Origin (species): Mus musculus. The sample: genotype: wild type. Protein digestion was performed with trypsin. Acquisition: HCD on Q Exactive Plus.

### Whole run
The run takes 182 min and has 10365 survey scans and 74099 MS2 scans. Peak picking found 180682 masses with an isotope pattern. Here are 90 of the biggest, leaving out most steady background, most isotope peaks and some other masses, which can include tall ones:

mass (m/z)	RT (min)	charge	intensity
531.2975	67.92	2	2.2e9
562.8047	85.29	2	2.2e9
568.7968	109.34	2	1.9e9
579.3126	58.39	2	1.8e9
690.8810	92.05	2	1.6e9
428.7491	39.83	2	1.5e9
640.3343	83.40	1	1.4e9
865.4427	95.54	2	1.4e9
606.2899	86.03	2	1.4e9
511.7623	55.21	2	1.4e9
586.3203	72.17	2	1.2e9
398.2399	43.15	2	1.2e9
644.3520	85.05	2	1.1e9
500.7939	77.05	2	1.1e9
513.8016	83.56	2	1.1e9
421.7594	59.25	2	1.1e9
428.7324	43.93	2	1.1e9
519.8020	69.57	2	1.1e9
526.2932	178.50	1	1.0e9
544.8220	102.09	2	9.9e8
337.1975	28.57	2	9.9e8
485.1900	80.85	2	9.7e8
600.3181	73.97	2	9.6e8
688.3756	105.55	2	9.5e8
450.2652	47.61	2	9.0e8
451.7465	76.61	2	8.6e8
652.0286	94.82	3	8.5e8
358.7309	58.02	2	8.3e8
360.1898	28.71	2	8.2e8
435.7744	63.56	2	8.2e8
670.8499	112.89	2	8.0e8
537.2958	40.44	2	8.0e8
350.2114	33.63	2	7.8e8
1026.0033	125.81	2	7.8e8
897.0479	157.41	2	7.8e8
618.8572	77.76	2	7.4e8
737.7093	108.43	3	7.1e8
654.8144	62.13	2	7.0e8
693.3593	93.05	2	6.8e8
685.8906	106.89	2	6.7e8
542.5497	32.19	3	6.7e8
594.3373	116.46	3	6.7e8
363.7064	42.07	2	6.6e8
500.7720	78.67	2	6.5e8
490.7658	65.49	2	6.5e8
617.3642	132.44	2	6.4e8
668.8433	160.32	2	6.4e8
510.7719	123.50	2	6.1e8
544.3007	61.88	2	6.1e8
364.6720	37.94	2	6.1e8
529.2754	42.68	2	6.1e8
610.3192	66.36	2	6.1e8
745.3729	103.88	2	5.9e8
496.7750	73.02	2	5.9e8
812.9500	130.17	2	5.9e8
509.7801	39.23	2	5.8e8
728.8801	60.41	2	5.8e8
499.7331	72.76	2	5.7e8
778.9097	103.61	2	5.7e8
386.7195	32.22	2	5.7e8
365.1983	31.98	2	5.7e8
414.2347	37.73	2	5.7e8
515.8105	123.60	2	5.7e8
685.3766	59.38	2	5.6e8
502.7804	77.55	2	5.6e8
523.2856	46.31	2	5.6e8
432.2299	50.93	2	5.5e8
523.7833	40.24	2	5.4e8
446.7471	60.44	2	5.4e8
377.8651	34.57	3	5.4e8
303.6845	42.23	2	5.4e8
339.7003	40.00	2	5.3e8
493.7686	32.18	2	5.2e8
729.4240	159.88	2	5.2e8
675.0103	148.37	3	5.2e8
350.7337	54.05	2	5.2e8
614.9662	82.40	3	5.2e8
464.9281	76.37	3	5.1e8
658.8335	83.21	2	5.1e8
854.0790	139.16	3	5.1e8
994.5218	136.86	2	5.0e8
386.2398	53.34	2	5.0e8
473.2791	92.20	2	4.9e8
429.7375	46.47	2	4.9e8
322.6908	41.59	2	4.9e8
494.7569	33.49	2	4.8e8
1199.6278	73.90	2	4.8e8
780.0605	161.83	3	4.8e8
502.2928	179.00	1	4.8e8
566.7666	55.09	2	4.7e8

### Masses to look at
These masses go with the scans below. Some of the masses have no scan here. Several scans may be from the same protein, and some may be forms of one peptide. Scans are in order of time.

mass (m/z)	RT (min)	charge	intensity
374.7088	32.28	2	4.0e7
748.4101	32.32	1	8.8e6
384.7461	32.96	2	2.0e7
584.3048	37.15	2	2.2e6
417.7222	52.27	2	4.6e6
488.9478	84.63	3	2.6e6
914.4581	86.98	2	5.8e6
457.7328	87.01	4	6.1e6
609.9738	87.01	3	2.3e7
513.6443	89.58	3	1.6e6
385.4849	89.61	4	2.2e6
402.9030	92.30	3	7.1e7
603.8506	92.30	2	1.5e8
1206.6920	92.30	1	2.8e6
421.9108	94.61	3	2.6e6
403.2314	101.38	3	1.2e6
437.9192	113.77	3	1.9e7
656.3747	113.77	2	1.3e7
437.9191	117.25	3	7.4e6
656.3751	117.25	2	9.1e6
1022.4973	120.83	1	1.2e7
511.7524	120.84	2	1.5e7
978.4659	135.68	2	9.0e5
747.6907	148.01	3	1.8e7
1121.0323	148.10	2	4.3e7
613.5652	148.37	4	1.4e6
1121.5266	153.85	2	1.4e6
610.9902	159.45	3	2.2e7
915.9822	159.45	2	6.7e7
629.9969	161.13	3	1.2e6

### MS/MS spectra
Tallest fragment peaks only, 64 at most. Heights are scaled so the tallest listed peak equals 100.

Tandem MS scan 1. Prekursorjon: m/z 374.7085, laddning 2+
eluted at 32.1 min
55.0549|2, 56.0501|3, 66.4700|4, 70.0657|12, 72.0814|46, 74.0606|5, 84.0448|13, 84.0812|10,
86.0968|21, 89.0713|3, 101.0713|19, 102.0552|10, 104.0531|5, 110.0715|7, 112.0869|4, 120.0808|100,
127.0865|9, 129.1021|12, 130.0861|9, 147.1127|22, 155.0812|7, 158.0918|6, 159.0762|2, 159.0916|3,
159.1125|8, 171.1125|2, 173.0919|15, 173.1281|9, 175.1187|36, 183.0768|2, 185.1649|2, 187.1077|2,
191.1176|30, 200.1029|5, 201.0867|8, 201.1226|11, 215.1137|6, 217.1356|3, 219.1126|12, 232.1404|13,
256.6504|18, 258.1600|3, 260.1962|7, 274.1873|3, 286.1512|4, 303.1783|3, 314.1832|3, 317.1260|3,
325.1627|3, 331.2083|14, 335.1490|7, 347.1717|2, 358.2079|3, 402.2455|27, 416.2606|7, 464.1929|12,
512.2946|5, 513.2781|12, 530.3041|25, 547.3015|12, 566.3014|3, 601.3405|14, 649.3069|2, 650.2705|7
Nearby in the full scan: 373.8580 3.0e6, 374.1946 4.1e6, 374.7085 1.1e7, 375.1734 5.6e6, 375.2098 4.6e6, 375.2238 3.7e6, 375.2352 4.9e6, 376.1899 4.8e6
What each peak is: 175.1187 = y1, 232.1404 = y2, 331.2083 = y3, 402.2455 = y4, 530.3041 = y5, 601.3405 = y6, 219.1126 = b2, 347.1717 = b3, 158.0918 = y1-NH3, 215.1137 = y2-NH3, 314.1832 = y3-NH3, 513.2781 = y5-NH3, 191.1176 = a2, 171.1125 = int(AV), 200.1029 = int(AQ), 72.0814 = V immonium, 84.0448 = Q-NH3 immonium, 101.0713 = Q immonium, 112.0869 = R-NH3 immonium, 120.0808 = F immonium
Candidate: FAQAVGR 0.99

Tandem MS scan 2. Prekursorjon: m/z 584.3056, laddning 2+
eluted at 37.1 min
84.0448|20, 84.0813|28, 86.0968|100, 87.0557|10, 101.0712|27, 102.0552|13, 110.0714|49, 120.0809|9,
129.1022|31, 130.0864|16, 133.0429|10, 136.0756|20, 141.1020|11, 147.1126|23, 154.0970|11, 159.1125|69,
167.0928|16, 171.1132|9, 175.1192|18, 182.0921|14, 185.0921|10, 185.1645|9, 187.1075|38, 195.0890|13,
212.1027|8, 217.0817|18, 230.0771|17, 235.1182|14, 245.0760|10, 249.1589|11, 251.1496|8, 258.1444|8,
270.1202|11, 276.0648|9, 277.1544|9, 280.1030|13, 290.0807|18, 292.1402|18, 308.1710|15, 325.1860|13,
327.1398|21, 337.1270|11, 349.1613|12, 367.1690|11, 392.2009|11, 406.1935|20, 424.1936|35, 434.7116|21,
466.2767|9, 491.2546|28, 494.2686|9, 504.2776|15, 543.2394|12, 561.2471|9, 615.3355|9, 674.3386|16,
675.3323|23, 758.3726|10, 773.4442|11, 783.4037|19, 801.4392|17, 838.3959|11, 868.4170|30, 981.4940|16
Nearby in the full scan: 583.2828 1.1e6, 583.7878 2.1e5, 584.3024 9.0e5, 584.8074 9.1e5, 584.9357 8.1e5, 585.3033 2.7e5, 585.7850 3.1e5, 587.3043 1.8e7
What each peak is: 270.1202 = y3, 367.1690 = y4, 561.2471 = y5, 674.3386 = y6, 406.1935 = y7^2+, 868.4170 = y8, 434.7116 = y8^2+, 981.4940 = y9, 491.2546 = y9^2+, 187.1075 = b2, 494.2686 = b5, 801.4392 = b7, 349.1613 = y4-H2O, 159.1125 = a2, 466.2767 = a5, 773.4442 = a7, 292.1402 = int(PHG), 308.1710 = int(IGH), 86.0968 = L/I immonium, 110.0714 = H immonium
Candidate: SVIGHLH[Carbamidomethyl]PHGG 0.70

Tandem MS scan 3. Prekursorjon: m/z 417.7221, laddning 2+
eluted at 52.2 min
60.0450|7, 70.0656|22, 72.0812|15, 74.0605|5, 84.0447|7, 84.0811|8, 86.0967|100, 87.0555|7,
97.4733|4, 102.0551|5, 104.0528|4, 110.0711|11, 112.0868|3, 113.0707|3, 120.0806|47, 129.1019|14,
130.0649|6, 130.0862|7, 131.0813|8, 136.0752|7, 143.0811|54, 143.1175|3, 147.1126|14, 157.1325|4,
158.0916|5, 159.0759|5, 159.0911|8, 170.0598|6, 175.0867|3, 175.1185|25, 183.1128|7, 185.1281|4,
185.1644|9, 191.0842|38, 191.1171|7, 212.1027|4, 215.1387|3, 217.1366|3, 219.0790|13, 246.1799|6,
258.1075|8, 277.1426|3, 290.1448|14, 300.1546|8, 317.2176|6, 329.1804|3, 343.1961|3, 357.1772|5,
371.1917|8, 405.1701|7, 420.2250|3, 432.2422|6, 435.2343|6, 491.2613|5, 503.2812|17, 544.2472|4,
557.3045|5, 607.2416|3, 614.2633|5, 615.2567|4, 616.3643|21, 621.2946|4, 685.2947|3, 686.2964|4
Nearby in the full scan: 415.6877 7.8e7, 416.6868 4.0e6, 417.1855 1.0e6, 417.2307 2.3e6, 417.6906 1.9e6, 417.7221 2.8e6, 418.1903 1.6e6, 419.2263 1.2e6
What each peak is: 147.1126 = y1, 246.1799 = y2, 317.2176 = y3, 432.2422 = y4, 503.2812 = y5, 616.3643 = y6, 219.0790 = b2, 129.1019 = y1-H2O, 130.0862 = y1-NH3, 60.0450 = a1, 191.0842 = a2, 258.1075 = int(ADA), 300.1546 = int(IAD), 357.1772 = int(ADAV), 371.1917 = int(IADA), 72.0812 = V immonium, 84.0811 = K-NH3 immonium, 86.0967 = L/I immonium, 104.0528 = M immonium
Candidate: SMIADAVK 0.99

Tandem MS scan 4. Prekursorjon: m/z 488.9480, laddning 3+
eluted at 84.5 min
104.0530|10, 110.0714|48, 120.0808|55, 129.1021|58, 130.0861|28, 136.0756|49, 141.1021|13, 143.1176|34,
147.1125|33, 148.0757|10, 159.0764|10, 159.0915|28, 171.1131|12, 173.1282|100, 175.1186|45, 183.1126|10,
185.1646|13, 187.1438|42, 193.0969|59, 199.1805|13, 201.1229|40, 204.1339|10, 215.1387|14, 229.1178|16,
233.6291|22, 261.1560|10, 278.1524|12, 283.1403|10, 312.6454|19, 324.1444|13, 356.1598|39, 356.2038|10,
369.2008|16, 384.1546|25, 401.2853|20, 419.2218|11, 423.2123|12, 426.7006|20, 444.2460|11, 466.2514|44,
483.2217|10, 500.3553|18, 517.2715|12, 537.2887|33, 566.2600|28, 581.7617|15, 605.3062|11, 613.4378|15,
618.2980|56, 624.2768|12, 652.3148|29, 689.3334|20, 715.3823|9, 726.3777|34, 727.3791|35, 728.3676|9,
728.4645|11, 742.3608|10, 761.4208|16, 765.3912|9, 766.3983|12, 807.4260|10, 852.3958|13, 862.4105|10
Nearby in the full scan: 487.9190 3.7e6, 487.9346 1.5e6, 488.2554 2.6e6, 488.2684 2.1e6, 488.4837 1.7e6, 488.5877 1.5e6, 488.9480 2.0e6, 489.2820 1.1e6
What each peak is: 175.1186 = y1, 401.2853 = y3, 500.3553 = y4, 613.4378 = y5, 728.4645 = y6, 312.6454 = b5^2+, 852.3958 = b7, 426.7006 = b7^2+, 110.0714 = H immonium
Candidate: TRHNN[Deamidated]LDLVIIR 0.50 or TRHN[Deamidated]NLDLVIIR 0.35
The fragments leave the site open.

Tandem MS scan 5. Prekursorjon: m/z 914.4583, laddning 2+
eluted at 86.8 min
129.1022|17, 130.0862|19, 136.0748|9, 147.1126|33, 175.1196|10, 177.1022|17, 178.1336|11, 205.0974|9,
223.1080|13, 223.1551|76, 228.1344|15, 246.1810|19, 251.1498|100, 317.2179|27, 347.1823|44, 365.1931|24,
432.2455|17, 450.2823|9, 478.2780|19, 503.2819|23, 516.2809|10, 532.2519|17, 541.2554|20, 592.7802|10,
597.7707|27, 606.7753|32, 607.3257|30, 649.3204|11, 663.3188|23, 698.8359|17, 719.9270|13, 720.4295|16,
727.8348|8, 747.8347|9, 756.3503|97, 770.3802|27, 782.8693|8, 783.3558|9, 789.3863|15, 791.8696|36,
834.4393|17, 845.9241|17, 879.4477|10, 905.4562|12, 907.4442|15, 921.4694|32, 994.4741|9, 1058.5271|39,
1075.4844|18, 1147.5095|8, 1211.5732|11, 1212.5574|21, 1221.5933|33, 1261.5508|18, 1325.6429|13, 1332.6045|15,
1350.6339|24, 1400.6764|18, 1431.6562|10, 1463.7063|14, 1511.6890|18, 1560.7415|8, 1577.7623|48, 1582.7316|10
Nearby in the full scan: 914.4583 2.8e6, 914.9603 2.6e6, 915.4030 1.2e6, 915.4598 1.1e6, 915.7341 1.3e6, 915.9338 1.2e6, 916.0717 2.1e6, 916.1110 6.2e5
Against scan 3, the neutral mass is about 993.47 Da heavier. The peaks in common include scan 3's y1, y2, y3, y4 and y5.
What each peak is: 147.1126 = y1, 246.1810 = y2, 317.2179 = y3, 432.2455 = y4, 503.2819 = y5, 834.4393 = y8, 921.4694 = y9, 1058.5271 = y10, 1221.5933 = y11, 1350.6339 = y12, 1463.7063 = y13, 1577.7623 = y14, 789.3863 = y14^2+, 845.9241 = y15^2+, 251.1498 = b2, 365.1931 = b3, 478.2780 = b4, 770.3802 = b6, 907.4442 = b7, 994.4741 = b8, 541.2554 = b9^2+, 606.7753 = b10^2+, 663.3188 = b11^2+, 698.8359 = b12^2+, 1511.6890 = b13, 756.3503 = b13^2+, 1582.7316 = b14, 791.8696 = b14^2+, 129.1022 = y1-H2O, 130.0862 = y1-NH3, 1560.7415 = y14-NH3, 347.1823 = b3-H2O, 532.2519 = b9-H2O^2+, 597.7707 = b10-H2O^2+, 747.8347 = b13-NH3^2+, 782.8693 = b14-H2O^2+, 783.3558 = b14-NH3^2+, 223.1551 = a2, 450.2823 = a4, 879.4477 = a7, 905.4562 = prec-H2O^2+, 228.1344 = int(LN), 136.0748 = Y immonium
Candidate: HLNLEYHSSMIADAVK 0.99

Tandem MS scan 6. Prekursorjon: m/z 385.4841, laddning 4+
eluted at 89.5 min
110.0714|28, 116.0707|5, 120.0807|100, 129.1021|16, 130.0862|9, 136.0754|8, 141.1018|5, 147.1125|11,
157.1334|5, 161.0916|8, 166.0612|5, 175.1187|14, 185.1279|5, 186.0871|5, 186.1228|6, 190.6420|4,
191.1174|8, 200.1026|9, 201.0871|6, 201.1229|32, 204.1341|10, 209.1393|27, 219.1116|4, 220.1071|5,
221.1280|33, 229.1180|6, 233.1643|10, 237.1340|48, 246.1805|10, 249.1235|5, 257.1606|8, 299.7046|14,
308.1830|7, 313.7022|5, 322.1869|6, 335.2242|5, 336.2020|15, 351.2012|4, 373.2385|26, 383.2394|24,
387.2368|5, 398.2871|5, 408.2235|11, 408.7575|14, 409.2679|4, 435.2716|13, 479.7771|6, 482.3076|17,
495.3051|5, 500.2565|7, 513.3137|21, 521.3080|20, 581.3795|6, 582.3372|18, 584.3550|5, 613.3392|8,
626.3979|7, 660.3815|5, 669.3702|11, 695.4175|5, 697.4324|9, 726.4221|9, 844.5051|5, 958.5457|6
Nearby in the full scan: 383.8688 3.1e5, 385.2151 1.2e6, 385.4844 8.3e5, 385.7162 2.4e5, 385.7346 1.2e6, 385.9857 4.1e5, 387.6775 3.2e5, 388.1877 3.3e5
What each peak is: 147.1125 = y1, 246.1805 = y2, 383.2394 = y3, 482.3076 = y4, 581.3795 = y5, 695.4175 = y6, 398.2871 = b3, 513.3137 = b4, 257.1606 = b4^2+, 626.3979 = b5, 313.7022 = b5^2+, 387.2368 = b6^2+, 844.5051 = b7, 958.5457 = b8, 479.7771 = b8^2+, 129.1021 = y1-H2O, 130.0862 = y1-NH3, 190.6420 = b3-H2O^2+, 495.3051 = b4-H2O, 336.2020 = int(VVH), 435.2716 = int(VVHV), 110.0714 = H immonium, 120.0807 = F immonium
Candidate: RKLDLFANVVHVK 0.99

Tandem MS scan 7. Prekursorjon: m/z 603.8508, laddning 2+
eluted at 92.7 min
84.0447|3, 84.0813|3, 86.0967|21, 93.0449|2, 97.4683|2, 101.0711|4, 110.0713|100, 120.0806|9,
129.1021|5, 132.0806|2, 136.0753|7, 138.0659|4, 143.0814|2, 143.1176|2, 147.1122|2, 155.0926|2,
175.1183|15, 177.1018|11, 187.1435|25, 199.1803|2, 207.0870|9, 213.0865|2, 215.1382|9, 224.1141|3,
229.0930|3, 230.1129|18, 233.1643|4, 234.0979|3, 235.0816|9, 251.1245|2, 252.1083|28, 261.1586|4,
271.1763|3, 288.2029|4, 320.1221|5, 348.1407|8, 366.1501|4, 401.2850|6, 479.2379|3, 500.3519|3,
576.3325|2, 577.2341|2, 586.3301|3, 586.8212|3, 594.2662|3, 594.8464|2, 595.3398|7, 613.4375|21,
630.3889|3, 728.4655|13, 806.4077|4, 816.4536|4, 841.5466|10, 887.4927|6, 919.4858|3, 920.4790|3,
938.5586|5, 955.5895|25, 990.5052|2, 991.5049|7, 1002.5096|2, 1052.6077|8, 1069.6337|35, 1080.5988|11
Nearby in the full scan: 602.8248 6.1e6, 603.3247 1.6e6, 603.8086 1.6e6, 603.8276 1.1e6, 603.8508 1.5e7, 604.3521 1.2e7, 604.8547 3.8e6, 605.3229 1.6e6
What each peak is: 175.1183 = y1, 288.2029 = y2, 401.2850 = y3, 500.3519 = y4, 613.4375 = y5, 728.4655 = y6, 841.5466 = y7, 955.5895 = y8, 1069.6337 = y9, 252.1083 = b2, 366.1501 = b3, 479.2379 = b4, 594.2662 = b5, 806.4077 = b7, 919.4858 = b8, 271.1763 = y2-NH3, 938.5586 = y8-NH3, 1052.6077 = y9-NH3, 234.0979 = b2-H2O, 235.0816 = b2-NH3, 348.1407 = b3-H2O, 577.2341 = b5-NH3, 224.1141 = a2, 594.8464 = prec-H2O^2+, 595.3398 = prec-NH3^2+, 229.0930 = int(NN), 86.0967 = L/I immonium, 110.0713 = H immonium
Candidate: HNNLDLVIIR 0.99

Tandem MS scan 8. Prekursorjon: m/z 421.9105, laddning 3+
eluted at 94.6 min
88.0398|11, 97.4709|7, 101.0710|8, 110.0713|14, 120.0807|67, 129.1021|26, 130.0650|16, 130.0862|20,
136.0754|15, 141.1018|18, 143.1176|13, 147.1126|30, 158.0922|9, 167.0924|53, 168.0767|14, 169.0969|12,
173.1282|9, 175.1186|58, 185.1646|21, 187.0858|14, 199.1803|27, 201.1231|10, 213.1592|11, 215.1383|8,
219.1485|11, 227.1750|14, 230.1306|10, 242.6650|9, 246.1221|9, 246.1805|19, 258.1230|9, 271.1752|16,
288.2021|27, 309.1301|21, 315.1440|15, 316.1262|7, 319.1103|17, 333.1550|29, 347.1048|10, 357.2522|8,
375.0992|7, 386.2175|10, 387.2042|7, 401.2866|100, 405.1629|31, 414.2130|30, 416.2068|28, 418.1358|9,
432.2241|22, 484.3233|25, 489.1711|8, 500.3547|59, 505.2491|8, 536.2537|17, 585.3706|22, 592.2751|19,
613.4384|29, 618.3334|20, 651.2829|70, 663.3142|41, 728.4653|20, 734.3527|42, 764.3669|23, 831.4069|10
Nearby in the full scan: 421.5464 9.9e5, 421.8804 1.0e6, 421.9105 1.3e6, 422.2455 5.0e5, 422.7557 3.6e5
What each peak is: 175.1186 = y1, 288.2021 = y2, 401.2866 = y3, 500.3547 = y4, 613.4384 = y5, 728.4653 = y6, 309.1301 = b2, 536.2537 = b4, 651.2829 = b5, 764.3669 = b6, 432.2241 = b7^2+, 158.0922 = y1-NH3, 271.1752 = y2-NH3, 405.1629 = b3-H2O, 167.0924 = a1, 185.1646 = int(LV-CO), 199.1803 = int(II-CO), 213.1592 = int(LV), 227.1750 = int(II), 88.0398 = D immonium, 110.0713 = H immonium
Candidate: H[Carbamidomethyl]NNLDLVIIR 0.35 or [Carbamidomethyl]-HNNLDLVIIR 0.35
The fragments leave the site open.

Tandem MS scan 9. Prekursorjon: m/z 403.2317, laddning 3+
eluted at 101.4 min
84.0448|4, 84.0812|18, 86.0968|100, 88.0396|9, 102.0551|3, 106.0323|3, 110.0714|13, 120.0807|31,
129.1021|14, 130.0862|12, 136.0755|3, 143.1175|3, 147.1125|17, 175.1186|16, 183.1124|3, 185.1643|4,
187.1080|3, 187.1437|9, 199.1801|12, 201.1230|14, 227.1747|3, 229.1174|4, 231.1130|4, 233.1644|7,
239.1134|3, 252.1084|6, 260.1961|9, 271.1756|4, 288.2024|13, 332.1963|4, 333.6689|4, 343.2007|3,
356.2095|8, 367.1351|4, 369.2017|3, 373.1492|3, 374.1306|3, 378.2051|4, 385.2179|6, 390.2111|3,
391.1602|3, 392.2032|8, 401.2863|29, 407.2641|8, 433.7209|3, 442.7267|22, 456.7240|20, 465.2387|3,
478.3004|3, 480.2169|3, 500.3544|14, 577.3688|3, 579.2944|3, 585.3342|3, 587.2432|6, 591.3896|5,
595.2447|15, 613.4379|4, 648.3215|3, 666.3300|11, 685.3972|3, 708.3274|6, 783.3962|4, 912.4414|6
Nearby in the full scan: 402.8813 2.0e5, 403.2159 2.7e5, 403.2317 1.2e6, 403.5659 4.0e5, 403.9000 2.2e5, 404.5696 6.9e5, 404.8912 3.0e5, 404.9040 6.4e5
Relative to scan 7, this peptide measures about 0.99 Da heavier. Recurring here: that scan's b2, y1, y2, y3, y4 and y5. Moved by the same mass: that scan's b3 to 367.1351, b4 to 480.2169, b5 to 595.2447.
What each peak is: 175.1186 = y1, 288.2024 = y2, 401.2863 = y3, 500.3544 = y4, 613.4379 = y5, 252.1084 = b2, 367.1351 = b3, 480.2169 = b4, 595.2447 = b5, 708.3274 = b6, 271.1756 = y2-NH3, 86.0968 = L/I immonium, 88.0396 = D immonium, 110.0714 = H immonium
Candidate: HNN[Deamidated]LDLVIIR 0.95

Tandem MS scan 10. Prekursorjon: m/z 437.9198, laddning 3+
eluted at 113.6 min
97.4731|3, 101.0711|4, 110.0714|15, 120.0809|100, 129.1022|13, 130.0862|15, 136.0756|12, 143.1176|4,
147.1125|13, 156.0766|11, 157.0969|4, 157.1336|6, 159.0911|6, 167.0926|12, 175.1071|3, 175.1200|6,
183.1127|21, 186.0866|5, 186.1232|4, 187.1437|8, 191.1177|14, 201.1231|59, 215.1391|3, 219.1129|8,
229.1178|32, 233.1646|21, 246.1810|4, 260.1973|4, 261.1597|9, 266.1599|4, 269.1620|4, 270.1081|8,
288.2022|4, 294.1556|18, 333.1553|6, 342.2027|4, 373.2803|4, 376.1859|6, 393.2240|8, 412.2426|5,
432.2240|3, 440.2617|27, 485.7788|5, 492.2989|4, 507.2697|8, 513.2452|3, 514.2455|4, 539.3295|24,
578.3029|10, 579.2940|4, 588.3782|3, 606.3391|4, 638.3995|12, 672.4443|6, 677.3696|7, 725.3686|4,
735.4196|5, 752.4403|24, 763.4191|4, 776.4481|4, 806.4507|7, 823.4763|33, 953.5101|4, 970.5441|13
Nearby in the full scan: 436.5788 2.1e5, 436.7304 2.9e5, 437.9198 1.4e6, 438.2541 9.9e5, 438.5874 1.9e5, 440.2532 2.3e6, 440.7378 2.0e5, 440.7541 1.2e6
What each peak is: 147.1125 = y1, 246.1810 = y2, 440.2617 = y3, 539.3295 = y4, 638.3995 = y5, 752.4403 = y6, 823.4763 = y7, 412.2426 = y7^2+, 970.5441 = y8, 485.7788 = y8^2+, 229.1178 = b2, 342.2027 = b3, 129.1022 = y1-H2O, 130.0862 = y1-NH3, 735.4196 = y6-NH3, 806.4507 = y7-NH3, 201.1231 = a2, 186.0866 = int(AN), 191.1177 = int(FA-CO), 219.1129 = int(FA), 233.1646 = int(LF-CO), 261.1597 = int(LF), 266.1599 = int(VH[Carbamidomethyl]-CO), 294.1556 = int(VH[Carbamidomethyl]), 333.1553 = int(FAN), 376.1859 = int(DLF), 393.2240 = int(VVH[Carbamidomethyl]), 432.2240 = int(FANV), 507.2697 = int(NVVH[Carbamidomethyl]), 110.0714 = H immonium, 120.0809 = F immonium
Candidate: LDLFANVVH[Carbamidomethyl]VK 0.90

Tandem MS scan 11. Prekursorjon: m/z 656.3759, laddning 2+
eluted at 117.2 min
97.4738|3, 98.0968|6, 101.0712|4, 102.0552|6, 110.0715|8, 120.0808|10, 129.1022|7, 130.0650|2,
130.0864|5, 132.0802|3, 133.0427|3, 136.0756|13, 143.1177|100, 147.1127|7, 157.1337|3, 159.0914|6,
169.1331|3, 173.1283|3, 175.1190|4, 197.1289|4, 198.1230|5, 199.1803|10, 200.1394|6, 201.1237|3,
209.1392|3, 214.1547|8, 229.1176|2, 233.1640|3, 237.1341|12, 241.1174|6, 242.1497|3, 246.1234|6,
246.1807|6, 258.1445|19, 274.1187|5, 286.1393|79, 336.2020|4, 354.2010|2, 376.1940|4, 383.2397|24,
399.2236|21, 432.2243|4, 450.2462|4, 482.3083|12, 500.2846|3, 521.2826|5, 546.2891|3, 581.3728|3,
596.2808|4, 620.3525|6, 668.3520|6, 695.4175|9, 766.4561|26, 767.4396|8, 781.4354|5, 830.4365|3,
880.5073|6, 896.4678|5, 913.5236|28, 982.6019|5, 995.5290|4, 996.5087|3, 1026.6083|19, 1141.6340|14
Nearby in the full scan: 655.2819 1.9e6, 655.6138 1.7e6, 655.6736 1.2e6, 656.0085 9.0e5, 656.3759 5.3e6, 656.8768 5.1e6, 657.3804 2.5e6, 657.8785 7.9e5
Relative to scan 6, the neutral mass is about 227.17 Da lighter. Shared peaks include scan 6's y1, y2, y3, y4, y5 and y6. Moved by the same mass: that scan's b4 to 286.1393 (b2 here), b5 to 399.2236 (b3 here).
What each peak is: 147.1127 = y1, 246.1807 = y2, 383.2397 = y3, 482.3083 = y4, 581.3728 = y5, 695.4175 = y6, 766.4561 = y7, 913.5236 = y8, 1026.6083 = y9, 1141.6340 = y10, 286.1393 = b2, 399.2236 = b3, 546.2891 = b4, 830.4365 = b7, 129.1022 = y1-H2O, 130.0864 = y1-NH3, 143.1177 = a1, 258.1445 = a2, 201.1237 = int(DL-CO), 209.1392 = int(VH-CO), 229.1176 = int(DL), 237.1341 = int(VH), 336.2020 = int(VVH), 432.2243 = int(FANV), 450.2462 = int(NVVH), 110.0715 = H immonium, 120.0808 = F immonium
Candidate: [Carbamidomethyl]-LDLFANVVHVK 0.85

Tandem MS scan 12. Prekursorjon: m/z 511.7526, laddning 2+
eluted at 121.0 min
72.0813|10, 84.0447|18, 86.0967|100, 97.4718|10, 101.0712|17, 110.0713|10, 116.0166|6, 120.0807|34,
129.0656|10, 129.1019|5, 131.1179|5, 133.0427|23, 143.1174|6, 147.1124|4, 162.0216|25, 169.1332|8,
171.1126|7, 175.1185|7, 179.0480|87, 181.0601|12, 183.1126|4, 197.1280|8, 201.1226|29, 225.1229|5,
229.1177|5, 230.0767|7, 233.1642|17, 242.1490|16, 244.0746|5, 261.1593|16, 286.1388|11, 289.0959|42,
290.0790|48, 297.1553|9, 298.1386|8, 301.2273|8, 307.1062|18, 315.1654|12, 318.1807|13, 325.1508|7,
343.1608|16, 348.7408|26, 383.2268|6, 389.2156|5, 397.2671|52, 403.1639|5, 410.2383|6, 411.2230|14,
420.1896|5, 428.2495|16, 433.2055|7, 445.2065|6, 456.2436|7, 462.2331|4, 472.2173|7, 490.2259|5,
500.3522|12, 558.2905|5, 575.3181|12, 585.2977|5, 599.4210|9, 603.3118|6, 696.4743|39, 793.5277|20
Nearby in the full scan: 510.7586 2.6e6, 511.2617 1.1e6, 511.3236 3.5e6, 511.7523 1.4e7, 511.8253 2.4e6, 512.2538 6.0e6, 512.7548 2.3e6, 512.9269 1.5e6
What each peak is: 179.0480 = y1, 307.1062 = y2, 420.1896 = y3, 171.1126 = b2, 286.1388 = b3, 343.1608 = b4, 456.2436 = b5, 603.3118 = b6, 289.0959 = y2-H2O, 290.0790 = y2-NH3, 403.1639 = y3-NH3, 325.1508 = b4-H2O, 585.2977 = b6-H2O, 143.1174 = a2, 315.1654 = a4, 428.2495 = a5, 575.3181 = a6, 230.0767 = int(GDG), 318.1807 = int(GLF), 389.2156 = int(FLQ), 433.2055 = int(DGLF), 84.0447 = Q-NH3 immonium, 86.0967 = L/I immonium, 101.0712 = Q immonium, 120.0807 = F immonium, 133.0427 = C(cam) immonium
Candidate: LGDGLFLQC[Carbamidomethyl] 0.99

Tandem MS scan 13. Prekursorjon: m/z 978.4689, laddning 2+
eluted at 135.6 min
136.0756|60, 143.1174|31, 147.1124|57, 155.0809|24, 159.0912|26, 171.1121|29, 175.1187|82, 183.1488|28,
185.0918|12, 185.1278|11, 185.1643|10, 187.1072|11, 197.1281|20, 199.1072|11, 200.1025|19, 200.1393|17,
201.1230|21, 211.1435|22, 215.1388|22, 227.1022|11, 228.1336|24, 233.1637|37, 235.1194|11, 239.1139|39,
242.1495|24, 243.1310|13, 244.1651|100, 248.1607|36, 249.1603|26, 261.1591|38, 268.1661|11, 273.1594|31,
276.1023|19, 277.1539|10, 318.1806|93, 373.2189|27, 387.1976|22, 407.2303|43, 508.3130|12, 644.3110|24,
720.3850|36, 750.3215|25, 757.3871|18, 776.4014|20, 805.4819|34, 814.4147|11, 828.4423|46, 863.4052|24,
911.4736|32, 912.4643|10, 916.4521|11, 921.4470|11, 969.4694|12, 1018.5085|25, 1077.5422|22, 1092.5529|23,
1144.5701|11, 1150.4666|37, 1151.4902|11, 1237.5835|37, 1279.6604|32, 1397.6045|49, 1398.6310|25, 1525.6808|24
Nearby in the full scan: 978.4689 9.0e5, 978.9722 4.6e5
What each peak is: 147.1124 = y1, 244.1651 = y2, 407.2303 = y3, 720.3850 = y6, 1077.5422 = y9, 1237.5835 = y10, 1397.6045 = y11, 1525.6808 = y12, 171.1121 = b2, 318.1806 = b3, 143.1174 = a2, 969.4694 = prec-H2O^2+, 136.0756 = Y immonium
Candidate: GLFLQC[Carbamidomethyl]C[Carbamidomethyl]EEVAELYPK 0.99

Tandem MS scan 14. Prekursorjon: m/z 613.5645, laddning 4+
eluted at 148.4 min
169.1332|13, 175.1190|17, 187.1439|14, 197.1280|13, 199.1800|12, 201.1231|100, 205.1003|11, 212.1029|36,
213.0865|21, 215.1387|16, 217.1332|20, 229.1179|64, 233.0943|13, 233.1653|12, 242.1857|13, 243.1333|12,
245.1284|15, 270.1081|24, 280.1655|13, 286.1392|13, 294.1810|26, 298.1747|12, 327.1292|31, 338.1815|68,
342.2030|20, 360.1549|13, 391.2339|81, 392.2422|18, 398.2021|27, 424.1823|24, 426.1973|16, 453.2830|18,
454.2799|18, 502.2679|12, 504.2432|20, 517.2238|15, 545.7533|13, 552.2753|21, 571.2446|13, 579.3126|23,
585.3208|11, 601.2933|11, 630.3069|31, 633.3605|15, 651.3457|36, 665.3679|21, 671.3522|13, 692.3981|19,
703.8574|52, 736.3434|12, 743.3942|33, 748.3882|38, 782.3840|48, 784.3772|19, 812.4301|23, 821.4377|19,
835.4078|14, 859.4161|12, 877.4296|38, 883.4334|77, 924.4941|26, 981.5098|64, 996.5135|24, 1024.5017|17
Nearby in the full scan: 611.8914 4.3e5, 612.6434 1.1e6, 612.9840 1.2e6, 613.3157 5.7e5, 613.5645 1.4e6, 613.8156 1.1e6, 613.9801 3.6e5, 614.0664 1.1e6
What each peak is: 454.2799 = y4, 585.3208 = y5, 924.4941 = y8, 981.5098 = y9, 703.8574 = y14^2+, 229.1179 = b2, 286.1392 = b3, 504.2432 = b5, 601.2933 = b6, 201.1231 = a2, 270.1081 = int(PGD), 280.1655 = int(PVT-H2O), 298.1747 = int(PVT), 327.1292 = int(PGDG), 426.1973 = int(PGDGV)
Candidate: VEGAFPVTMLPGDGVGPELMHAVK 0.90
Looks chimeric with: KIPNPDFFEDLEPFK, charge 3, m/z 612.65; its peaks: 242.1857 = b2, 294.1810 = y2, 391.2339 = y3, 453.2830 = b4, 633.3605 = y5, 748.3882 = y6, 812.4301 = b7, 877.4296 = y7, 1024.5017 = y8

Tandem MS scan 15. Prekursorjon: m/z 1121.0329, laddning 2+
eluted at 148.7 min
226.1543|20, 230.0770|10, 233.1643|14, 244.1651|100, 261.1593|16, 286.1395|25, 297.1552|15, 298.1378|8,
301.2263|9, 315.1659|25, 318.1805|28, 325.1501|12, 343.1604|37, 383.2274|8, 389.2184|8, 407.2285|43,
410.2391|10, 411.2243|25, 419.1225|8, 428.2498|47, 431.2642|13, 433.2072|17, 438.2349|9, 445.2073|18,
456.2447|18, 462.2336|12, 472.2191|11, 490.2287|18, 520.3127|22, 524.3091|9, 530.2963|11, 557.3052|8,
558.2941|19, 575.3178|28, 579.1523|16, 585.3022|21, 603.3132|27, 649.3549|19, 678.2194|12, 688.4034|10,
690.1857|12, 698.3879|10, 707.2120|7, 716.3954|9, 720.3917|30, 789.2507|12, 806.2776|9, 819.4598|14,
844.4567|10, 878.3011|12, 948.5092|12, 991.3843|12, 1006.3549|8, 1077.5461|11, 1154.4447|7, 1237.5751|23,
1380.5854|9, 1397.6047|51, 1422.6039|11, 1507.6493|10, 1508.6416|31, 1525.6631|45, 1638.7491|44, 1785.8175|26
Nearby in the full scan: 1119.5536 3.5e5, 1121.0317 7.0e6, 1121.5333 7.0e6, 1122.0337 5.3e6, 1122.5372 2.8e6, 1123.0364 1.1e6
Against scan 13, the neutral mass is about 285.13 Da heavier. The peaks in common include scan 13's y2, y3, y6, y9, y10, y11 and y12. Moved by the same mass: scan 13's b2 to 456.2447 (b5 here), b3 to 603.3132 (b6 here).
What each peak is: 244.1651 = y2, 407.2285 = y3, 520.3127 = y4, 649.3549 = y5, 720.3917 = y6, 819.4598 = y7, 948.5092 = y8, 1077.5461 = y9, 1237.5751 = y10, 1397.6047 = y11, 1525.6631 = y12, 1638.7491 = y13, 1785.8175 = y14, 286.1395 = b3, 343.1604 = b4, 456.2447 = b5, 603.3132 = b6, 716.3954 = b7, 844.4567 = b8, 1422.6039 = b12, 226.1543 = y2-H2O, 389.2184 = y3-H2O, 1380.5854 = y11-NH3, 1507.6493 = y12-H2O, 1508.6416 = y12-NH3, 325.1501 = b4-H2O, 438.2349 = b5-H2O, 585.3022 = b6-H2O, 698.3879 = b7-H2O, 315.1659 = a4, 428.2498 = a5, 575.3178 = a6, 688.4034 = a7, 230.0770 = int(GDG), 233.1643 = int(LF-CO), 261.1593 = int(LF), 318.1805 = int(GLF), 419.1225 = int(C[Carbamidomethyl]EE), 431.2642 = int(GLFL), 433.2072 = int(DGLF), 579.1523 = int(C[Carbamidomethyl]C[Carbamidomethyl]EE)
Candidate: LGDGLFLQC[Carbamidomethyl]C[Carbamidomethyl]EEVAELYPK 0.99

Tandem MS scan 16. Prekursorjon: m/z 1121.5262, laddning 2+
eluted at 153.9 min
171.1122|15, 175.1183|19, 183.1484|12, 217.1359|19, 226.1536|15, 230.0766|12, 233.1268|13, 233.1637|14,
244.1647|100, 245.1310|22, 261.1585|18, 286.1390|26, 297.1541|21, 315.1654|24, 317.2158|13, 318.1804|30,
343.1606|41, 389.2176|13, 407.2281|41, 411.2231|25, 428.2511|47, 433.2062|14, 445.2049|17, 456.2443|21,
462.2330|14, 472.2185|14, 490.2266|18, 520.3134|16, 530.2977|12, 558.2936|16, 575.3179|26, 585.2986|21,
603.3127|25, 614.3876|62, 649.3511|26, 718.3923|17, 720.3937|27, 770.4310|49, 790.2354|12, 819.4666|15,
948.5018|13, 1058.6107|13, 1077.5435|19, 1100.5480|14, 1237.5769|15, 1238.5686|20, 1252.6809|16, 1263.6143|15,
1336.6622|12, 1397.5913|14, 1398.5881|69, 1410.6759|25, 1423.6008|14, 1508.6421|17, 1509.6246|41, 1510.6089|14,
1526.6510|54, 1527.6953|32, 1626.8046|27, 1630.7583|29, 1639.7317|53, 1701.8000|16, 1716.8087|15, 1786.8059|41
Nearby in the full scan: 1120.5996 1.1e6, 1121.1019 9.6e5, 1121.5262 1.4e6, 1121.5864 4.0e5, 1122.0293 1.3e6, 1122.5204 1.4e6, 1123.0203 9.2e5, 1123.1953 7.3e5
Relative to scan 15, this peptide measures about 0.99 Da heavier. Recurring here: that scan's y4, y5, y6, y7, y8, y9, y10 and y11. Shifted by that mass: that scan's y12 to 1526.6510, y13 to 1639.7317, y14 to 1786.8059.
What each peak is: 244.1647 = y2, 407.2281 = y3, 520.3134 = y4, 649.3511 = y5, 720.3937 = y6, 819.4666 = y7, 948.5018 = y8, 1077.5435 = y9, 1237.5769 = y10, 1397.5913 = y11, 1526.6510 = y12, 1639.7317 = y13, 1786.8059 = y14, 171.1122 = b2, 286.1390 = b3, 343.1606 = b4, 456.2443 = b5, 603.3127 = b6, 226.1536 = y2-H2O, 389.2176 = y3-H2O, 1508.6421 = y12-H2O, 1509.6246 = y12-NH3, 585.2986 = b6-H2O, 315.1654 = a4, 428.2511 = a5, 575.3179 = a6, 230.0766 = int(GDG), 233.1637 = int(LF-CO), 261.1585 = int(LF), 318.1804 = int(GLF), 433.2062 = int(DGLF)
Candidate: LGDGLFLQ[Deamidated]C[Carbamidomethyl]C[Carbamidomethyl]EEVAELYPK 0.98

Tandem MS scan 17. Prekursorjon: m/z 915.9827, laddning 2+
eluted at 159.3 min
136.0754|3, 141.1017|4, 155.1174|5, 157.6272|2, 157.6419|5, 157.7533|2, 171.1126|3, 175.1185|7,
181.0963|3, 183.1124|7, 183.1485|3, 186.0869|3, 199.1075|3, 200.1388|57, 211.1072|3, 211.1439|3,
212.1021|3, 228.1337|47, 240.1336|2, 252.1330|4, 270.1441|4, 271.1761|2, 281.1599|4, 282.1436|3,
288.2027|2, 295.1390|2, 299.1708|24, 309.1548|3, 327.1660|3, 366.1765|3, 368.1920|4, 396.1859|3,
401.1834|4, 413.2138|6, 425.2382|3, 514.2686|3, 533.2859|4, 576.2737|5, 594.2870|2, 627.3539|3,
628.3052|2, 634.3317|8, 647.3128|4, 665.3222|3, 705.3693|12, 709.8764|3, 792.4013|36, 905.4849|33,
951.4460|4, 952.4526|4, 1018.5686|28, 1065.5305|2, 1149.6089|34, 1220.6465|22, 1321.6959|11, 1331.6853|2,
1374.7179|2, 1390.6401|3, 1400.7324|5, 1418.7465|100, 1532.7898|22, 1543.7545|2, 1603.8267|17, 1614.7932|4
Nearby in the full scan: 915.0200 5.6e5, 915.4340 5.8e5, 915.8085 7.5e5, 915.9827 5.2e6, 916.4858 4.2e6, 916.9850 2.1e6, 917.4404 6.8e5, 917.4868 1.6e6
What each peak is: 175.1185 = y1, 288.2027 = y2, 533.2859 = y4, 634.3317 = y5, 705.3693 = y6, 792.4013 = y7, 905.4849 = y8, 1018.5686 = y9, 1149.6089 = y10, 1220.6465 = y11, 1321.6959 = y12, 1418.7465 = y13, 709.8764 = y13^2+, 1532.7898 = y14, 1603.8267 = y15, 228.1337 = b2, 299.1708 = b3, 413.2138 = b4, 1543.7545 = b15, 1400.7324 = y13-H2O, 211.1072 = b2-NH3, 281.1599 = b3-H2O, 282.1436 = b3-NH3, 396.1859 = b4-NH3, 594.2870 = b6-NH3, 665.3222 = b7-NH3, 200.1388 = a2, 271.1761 = a3, 171.1126 = int(PT-CO), 181.0963 = int(PT-H2O), 186.0869 = int(AN), 199.1075 = int(PT), 212.1021 = int(NP), 252.1330 = int(PTA-H2O), 270.1441 = int(PTA), 401.1834 = int(PTAM), 514.2686 = int(PTAML), 627.3539 = int(PTAMLL)
Candidate: NIANPTAMLLSATNMLR 0.99

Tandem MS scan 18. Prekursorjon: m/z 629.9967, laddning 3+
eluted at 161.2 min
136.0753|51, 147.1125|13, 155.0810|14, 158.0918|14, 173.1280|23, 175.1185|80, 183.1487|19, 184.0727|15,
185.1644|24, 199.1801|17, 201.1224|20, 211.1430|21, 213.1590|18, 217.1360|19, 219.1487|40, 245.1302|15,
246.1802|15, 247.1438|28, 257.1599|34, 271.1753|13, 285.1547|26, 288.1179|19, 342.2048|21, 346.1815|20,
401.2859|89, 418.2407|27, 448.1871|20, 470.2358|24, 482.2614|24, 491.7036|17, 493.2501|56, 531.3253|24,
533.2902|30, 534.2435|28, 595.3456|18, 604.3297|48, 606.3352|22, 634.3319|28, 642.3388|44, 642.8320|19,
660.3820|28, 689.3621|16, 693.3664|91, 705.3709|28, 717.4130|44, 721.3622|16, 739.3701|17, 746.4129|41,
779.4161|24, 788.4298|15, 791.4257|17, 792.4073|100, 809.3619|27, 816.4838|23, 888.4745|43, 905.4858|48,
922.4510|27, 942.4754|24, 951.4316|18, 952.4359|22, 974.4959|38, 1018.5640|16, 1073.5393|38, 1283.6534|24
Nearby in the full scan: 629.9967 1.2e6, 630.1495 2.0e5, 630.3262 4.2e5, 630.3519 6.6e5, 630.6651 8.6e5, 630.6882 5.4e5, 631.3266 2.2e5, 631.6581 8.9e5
Compared with scan 17, the neutral mass is about 57.02 Da heavier. The peaks in common include scan 17's y1, y4, y5, y6, y7, y8 and y9. Moved by the same mass: that scan's b2 to 285.1547, b4 to 470.2358.
What each peak is: 175.1185 = y1, 533.2902 = y4, 634.3319 = y5, 705.3709 = y6, 792.4073 = y7, 905.4858 = y8, 1018.5640 = y9, 285.1547 = b2, 470.2358 = b4, 739.3701 = b7, 158.0918 = y1-NH3, 271.1753 = y2-NH3, 721.3622 = b7-H2O, 257.1599 = a2
Candidate: [Carbamidomethyl]-NIANPTAMLLSATNMLR 0.70

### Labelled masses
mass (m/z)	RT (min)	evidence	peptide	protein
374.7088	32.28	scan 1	FAQAVGR	Idh3b
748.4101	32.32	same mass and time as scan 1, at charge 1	FAQAVGR	Idh3b
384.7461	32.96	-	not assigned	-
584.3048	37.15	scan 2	SVIGHLH[Carbamidomethyl]PHGG (uncertain)	Idh3b, if the peptide is right
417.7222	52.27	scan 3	SMIADAVK	Idh3b
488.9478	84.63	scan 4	TRHNN[Deamidated]LDLVIIR (site uncertain)	Idh3b
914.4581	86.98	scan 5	HLNLEYHSSMIADAVK	Idh3b
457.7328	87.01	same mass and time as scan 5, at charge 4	HLNLEYHSSMIADAVK	Idh3b
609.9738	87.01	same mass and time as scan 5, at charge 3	HLNLEYHSSMIADAVK	Idh3b
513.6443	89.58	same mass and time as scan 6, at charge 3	RKLDLFANVVHVK	Idh3b
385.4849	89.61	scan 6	RKLDLFANVVHVK	Idh3b
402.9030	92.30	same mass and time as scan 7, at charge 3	HNNLDLVIIR	Idh3b
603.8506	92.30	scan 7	HNNLDLVIIR	Idh3b
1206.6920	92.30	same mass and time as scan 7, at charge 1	HNNLDLVIIR	Idh3b
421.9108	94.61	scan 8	H[Carbamidomethyl]NNLDLVIIR (only a guess)	Idh3b, if the peptide is right
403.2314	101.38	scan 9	HNN[Deamidated]LDLVIIR	Idh3b
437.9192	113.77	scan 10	LDLFANVVH[Carbamidomethyl]VK	Idh3b
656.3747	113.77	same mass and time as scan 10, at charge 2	LDLFANVVH[Carbamidomethyl]VK	Idh3b
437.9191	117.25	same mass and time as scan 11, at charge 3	[Carbamidomethyl]-LDLFANVVHVK	Idh3b
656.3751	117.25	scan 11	[Carbamidomethyl]-LDLFANVVHVK	Idh3b
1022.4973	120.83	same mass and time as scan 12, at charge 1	LGDGLFLQC[Carbamidomethyl]	Idh3b (or a close relative)
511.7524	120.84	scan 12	LGDGLFLQC[Carbamidomethyl]	Idh3b (or a close relative)
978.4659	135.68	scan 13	GLFLQC[Carbamidomethyl]C[Carbamidomethyl]EEVAELYPK	Idh3b
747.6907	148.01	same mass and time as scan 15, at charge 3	LGDGLFLQC[Carbamidomethyl]C[Carbamidomethyl]EEVAELYPK	Idh3b
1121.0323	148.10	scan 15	LGDGLFLQC[Carbamidomethyl]C[Carbamidomethyl]EEVAELYPK	Idh3b
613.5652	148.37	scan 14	VEGAFPVTMLPGDGVGPELMHAVK	Idh3b
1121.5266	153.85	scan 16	LGDGLFLQ[Deamidated]C[Carbamidomethyl]C[Carbamidomethyl]EEVAELYPK	Idh3b
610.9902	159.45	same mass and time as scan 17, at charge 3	NIANPTAMLLSATNMLR	Idh3b
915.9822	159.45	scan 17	NIANPTAMLLSATNMLR	Idh3b
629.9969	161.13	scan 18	[Carbamidomethyl]-NIANPTAMLLSATNMLR (uncertain)	Idh3b, if the peptide is right

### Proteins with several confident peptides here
- Scans 1, 3, 4, 5, 6, 7, 9, 10, 11, 12, 13, 14, 15, 16 and 17: 12 peptides of Isocitrate dehydrogenase [NAD] subunit, mitochondrial (Idh3b, Q91VA7). These scans cover residues 44-67, 133-145, 152-163, 223-241 and 310-349 of its 384 residues. 1 of the peptides could also come from a close relative. Scans 2, 8 and 18 may belong here too.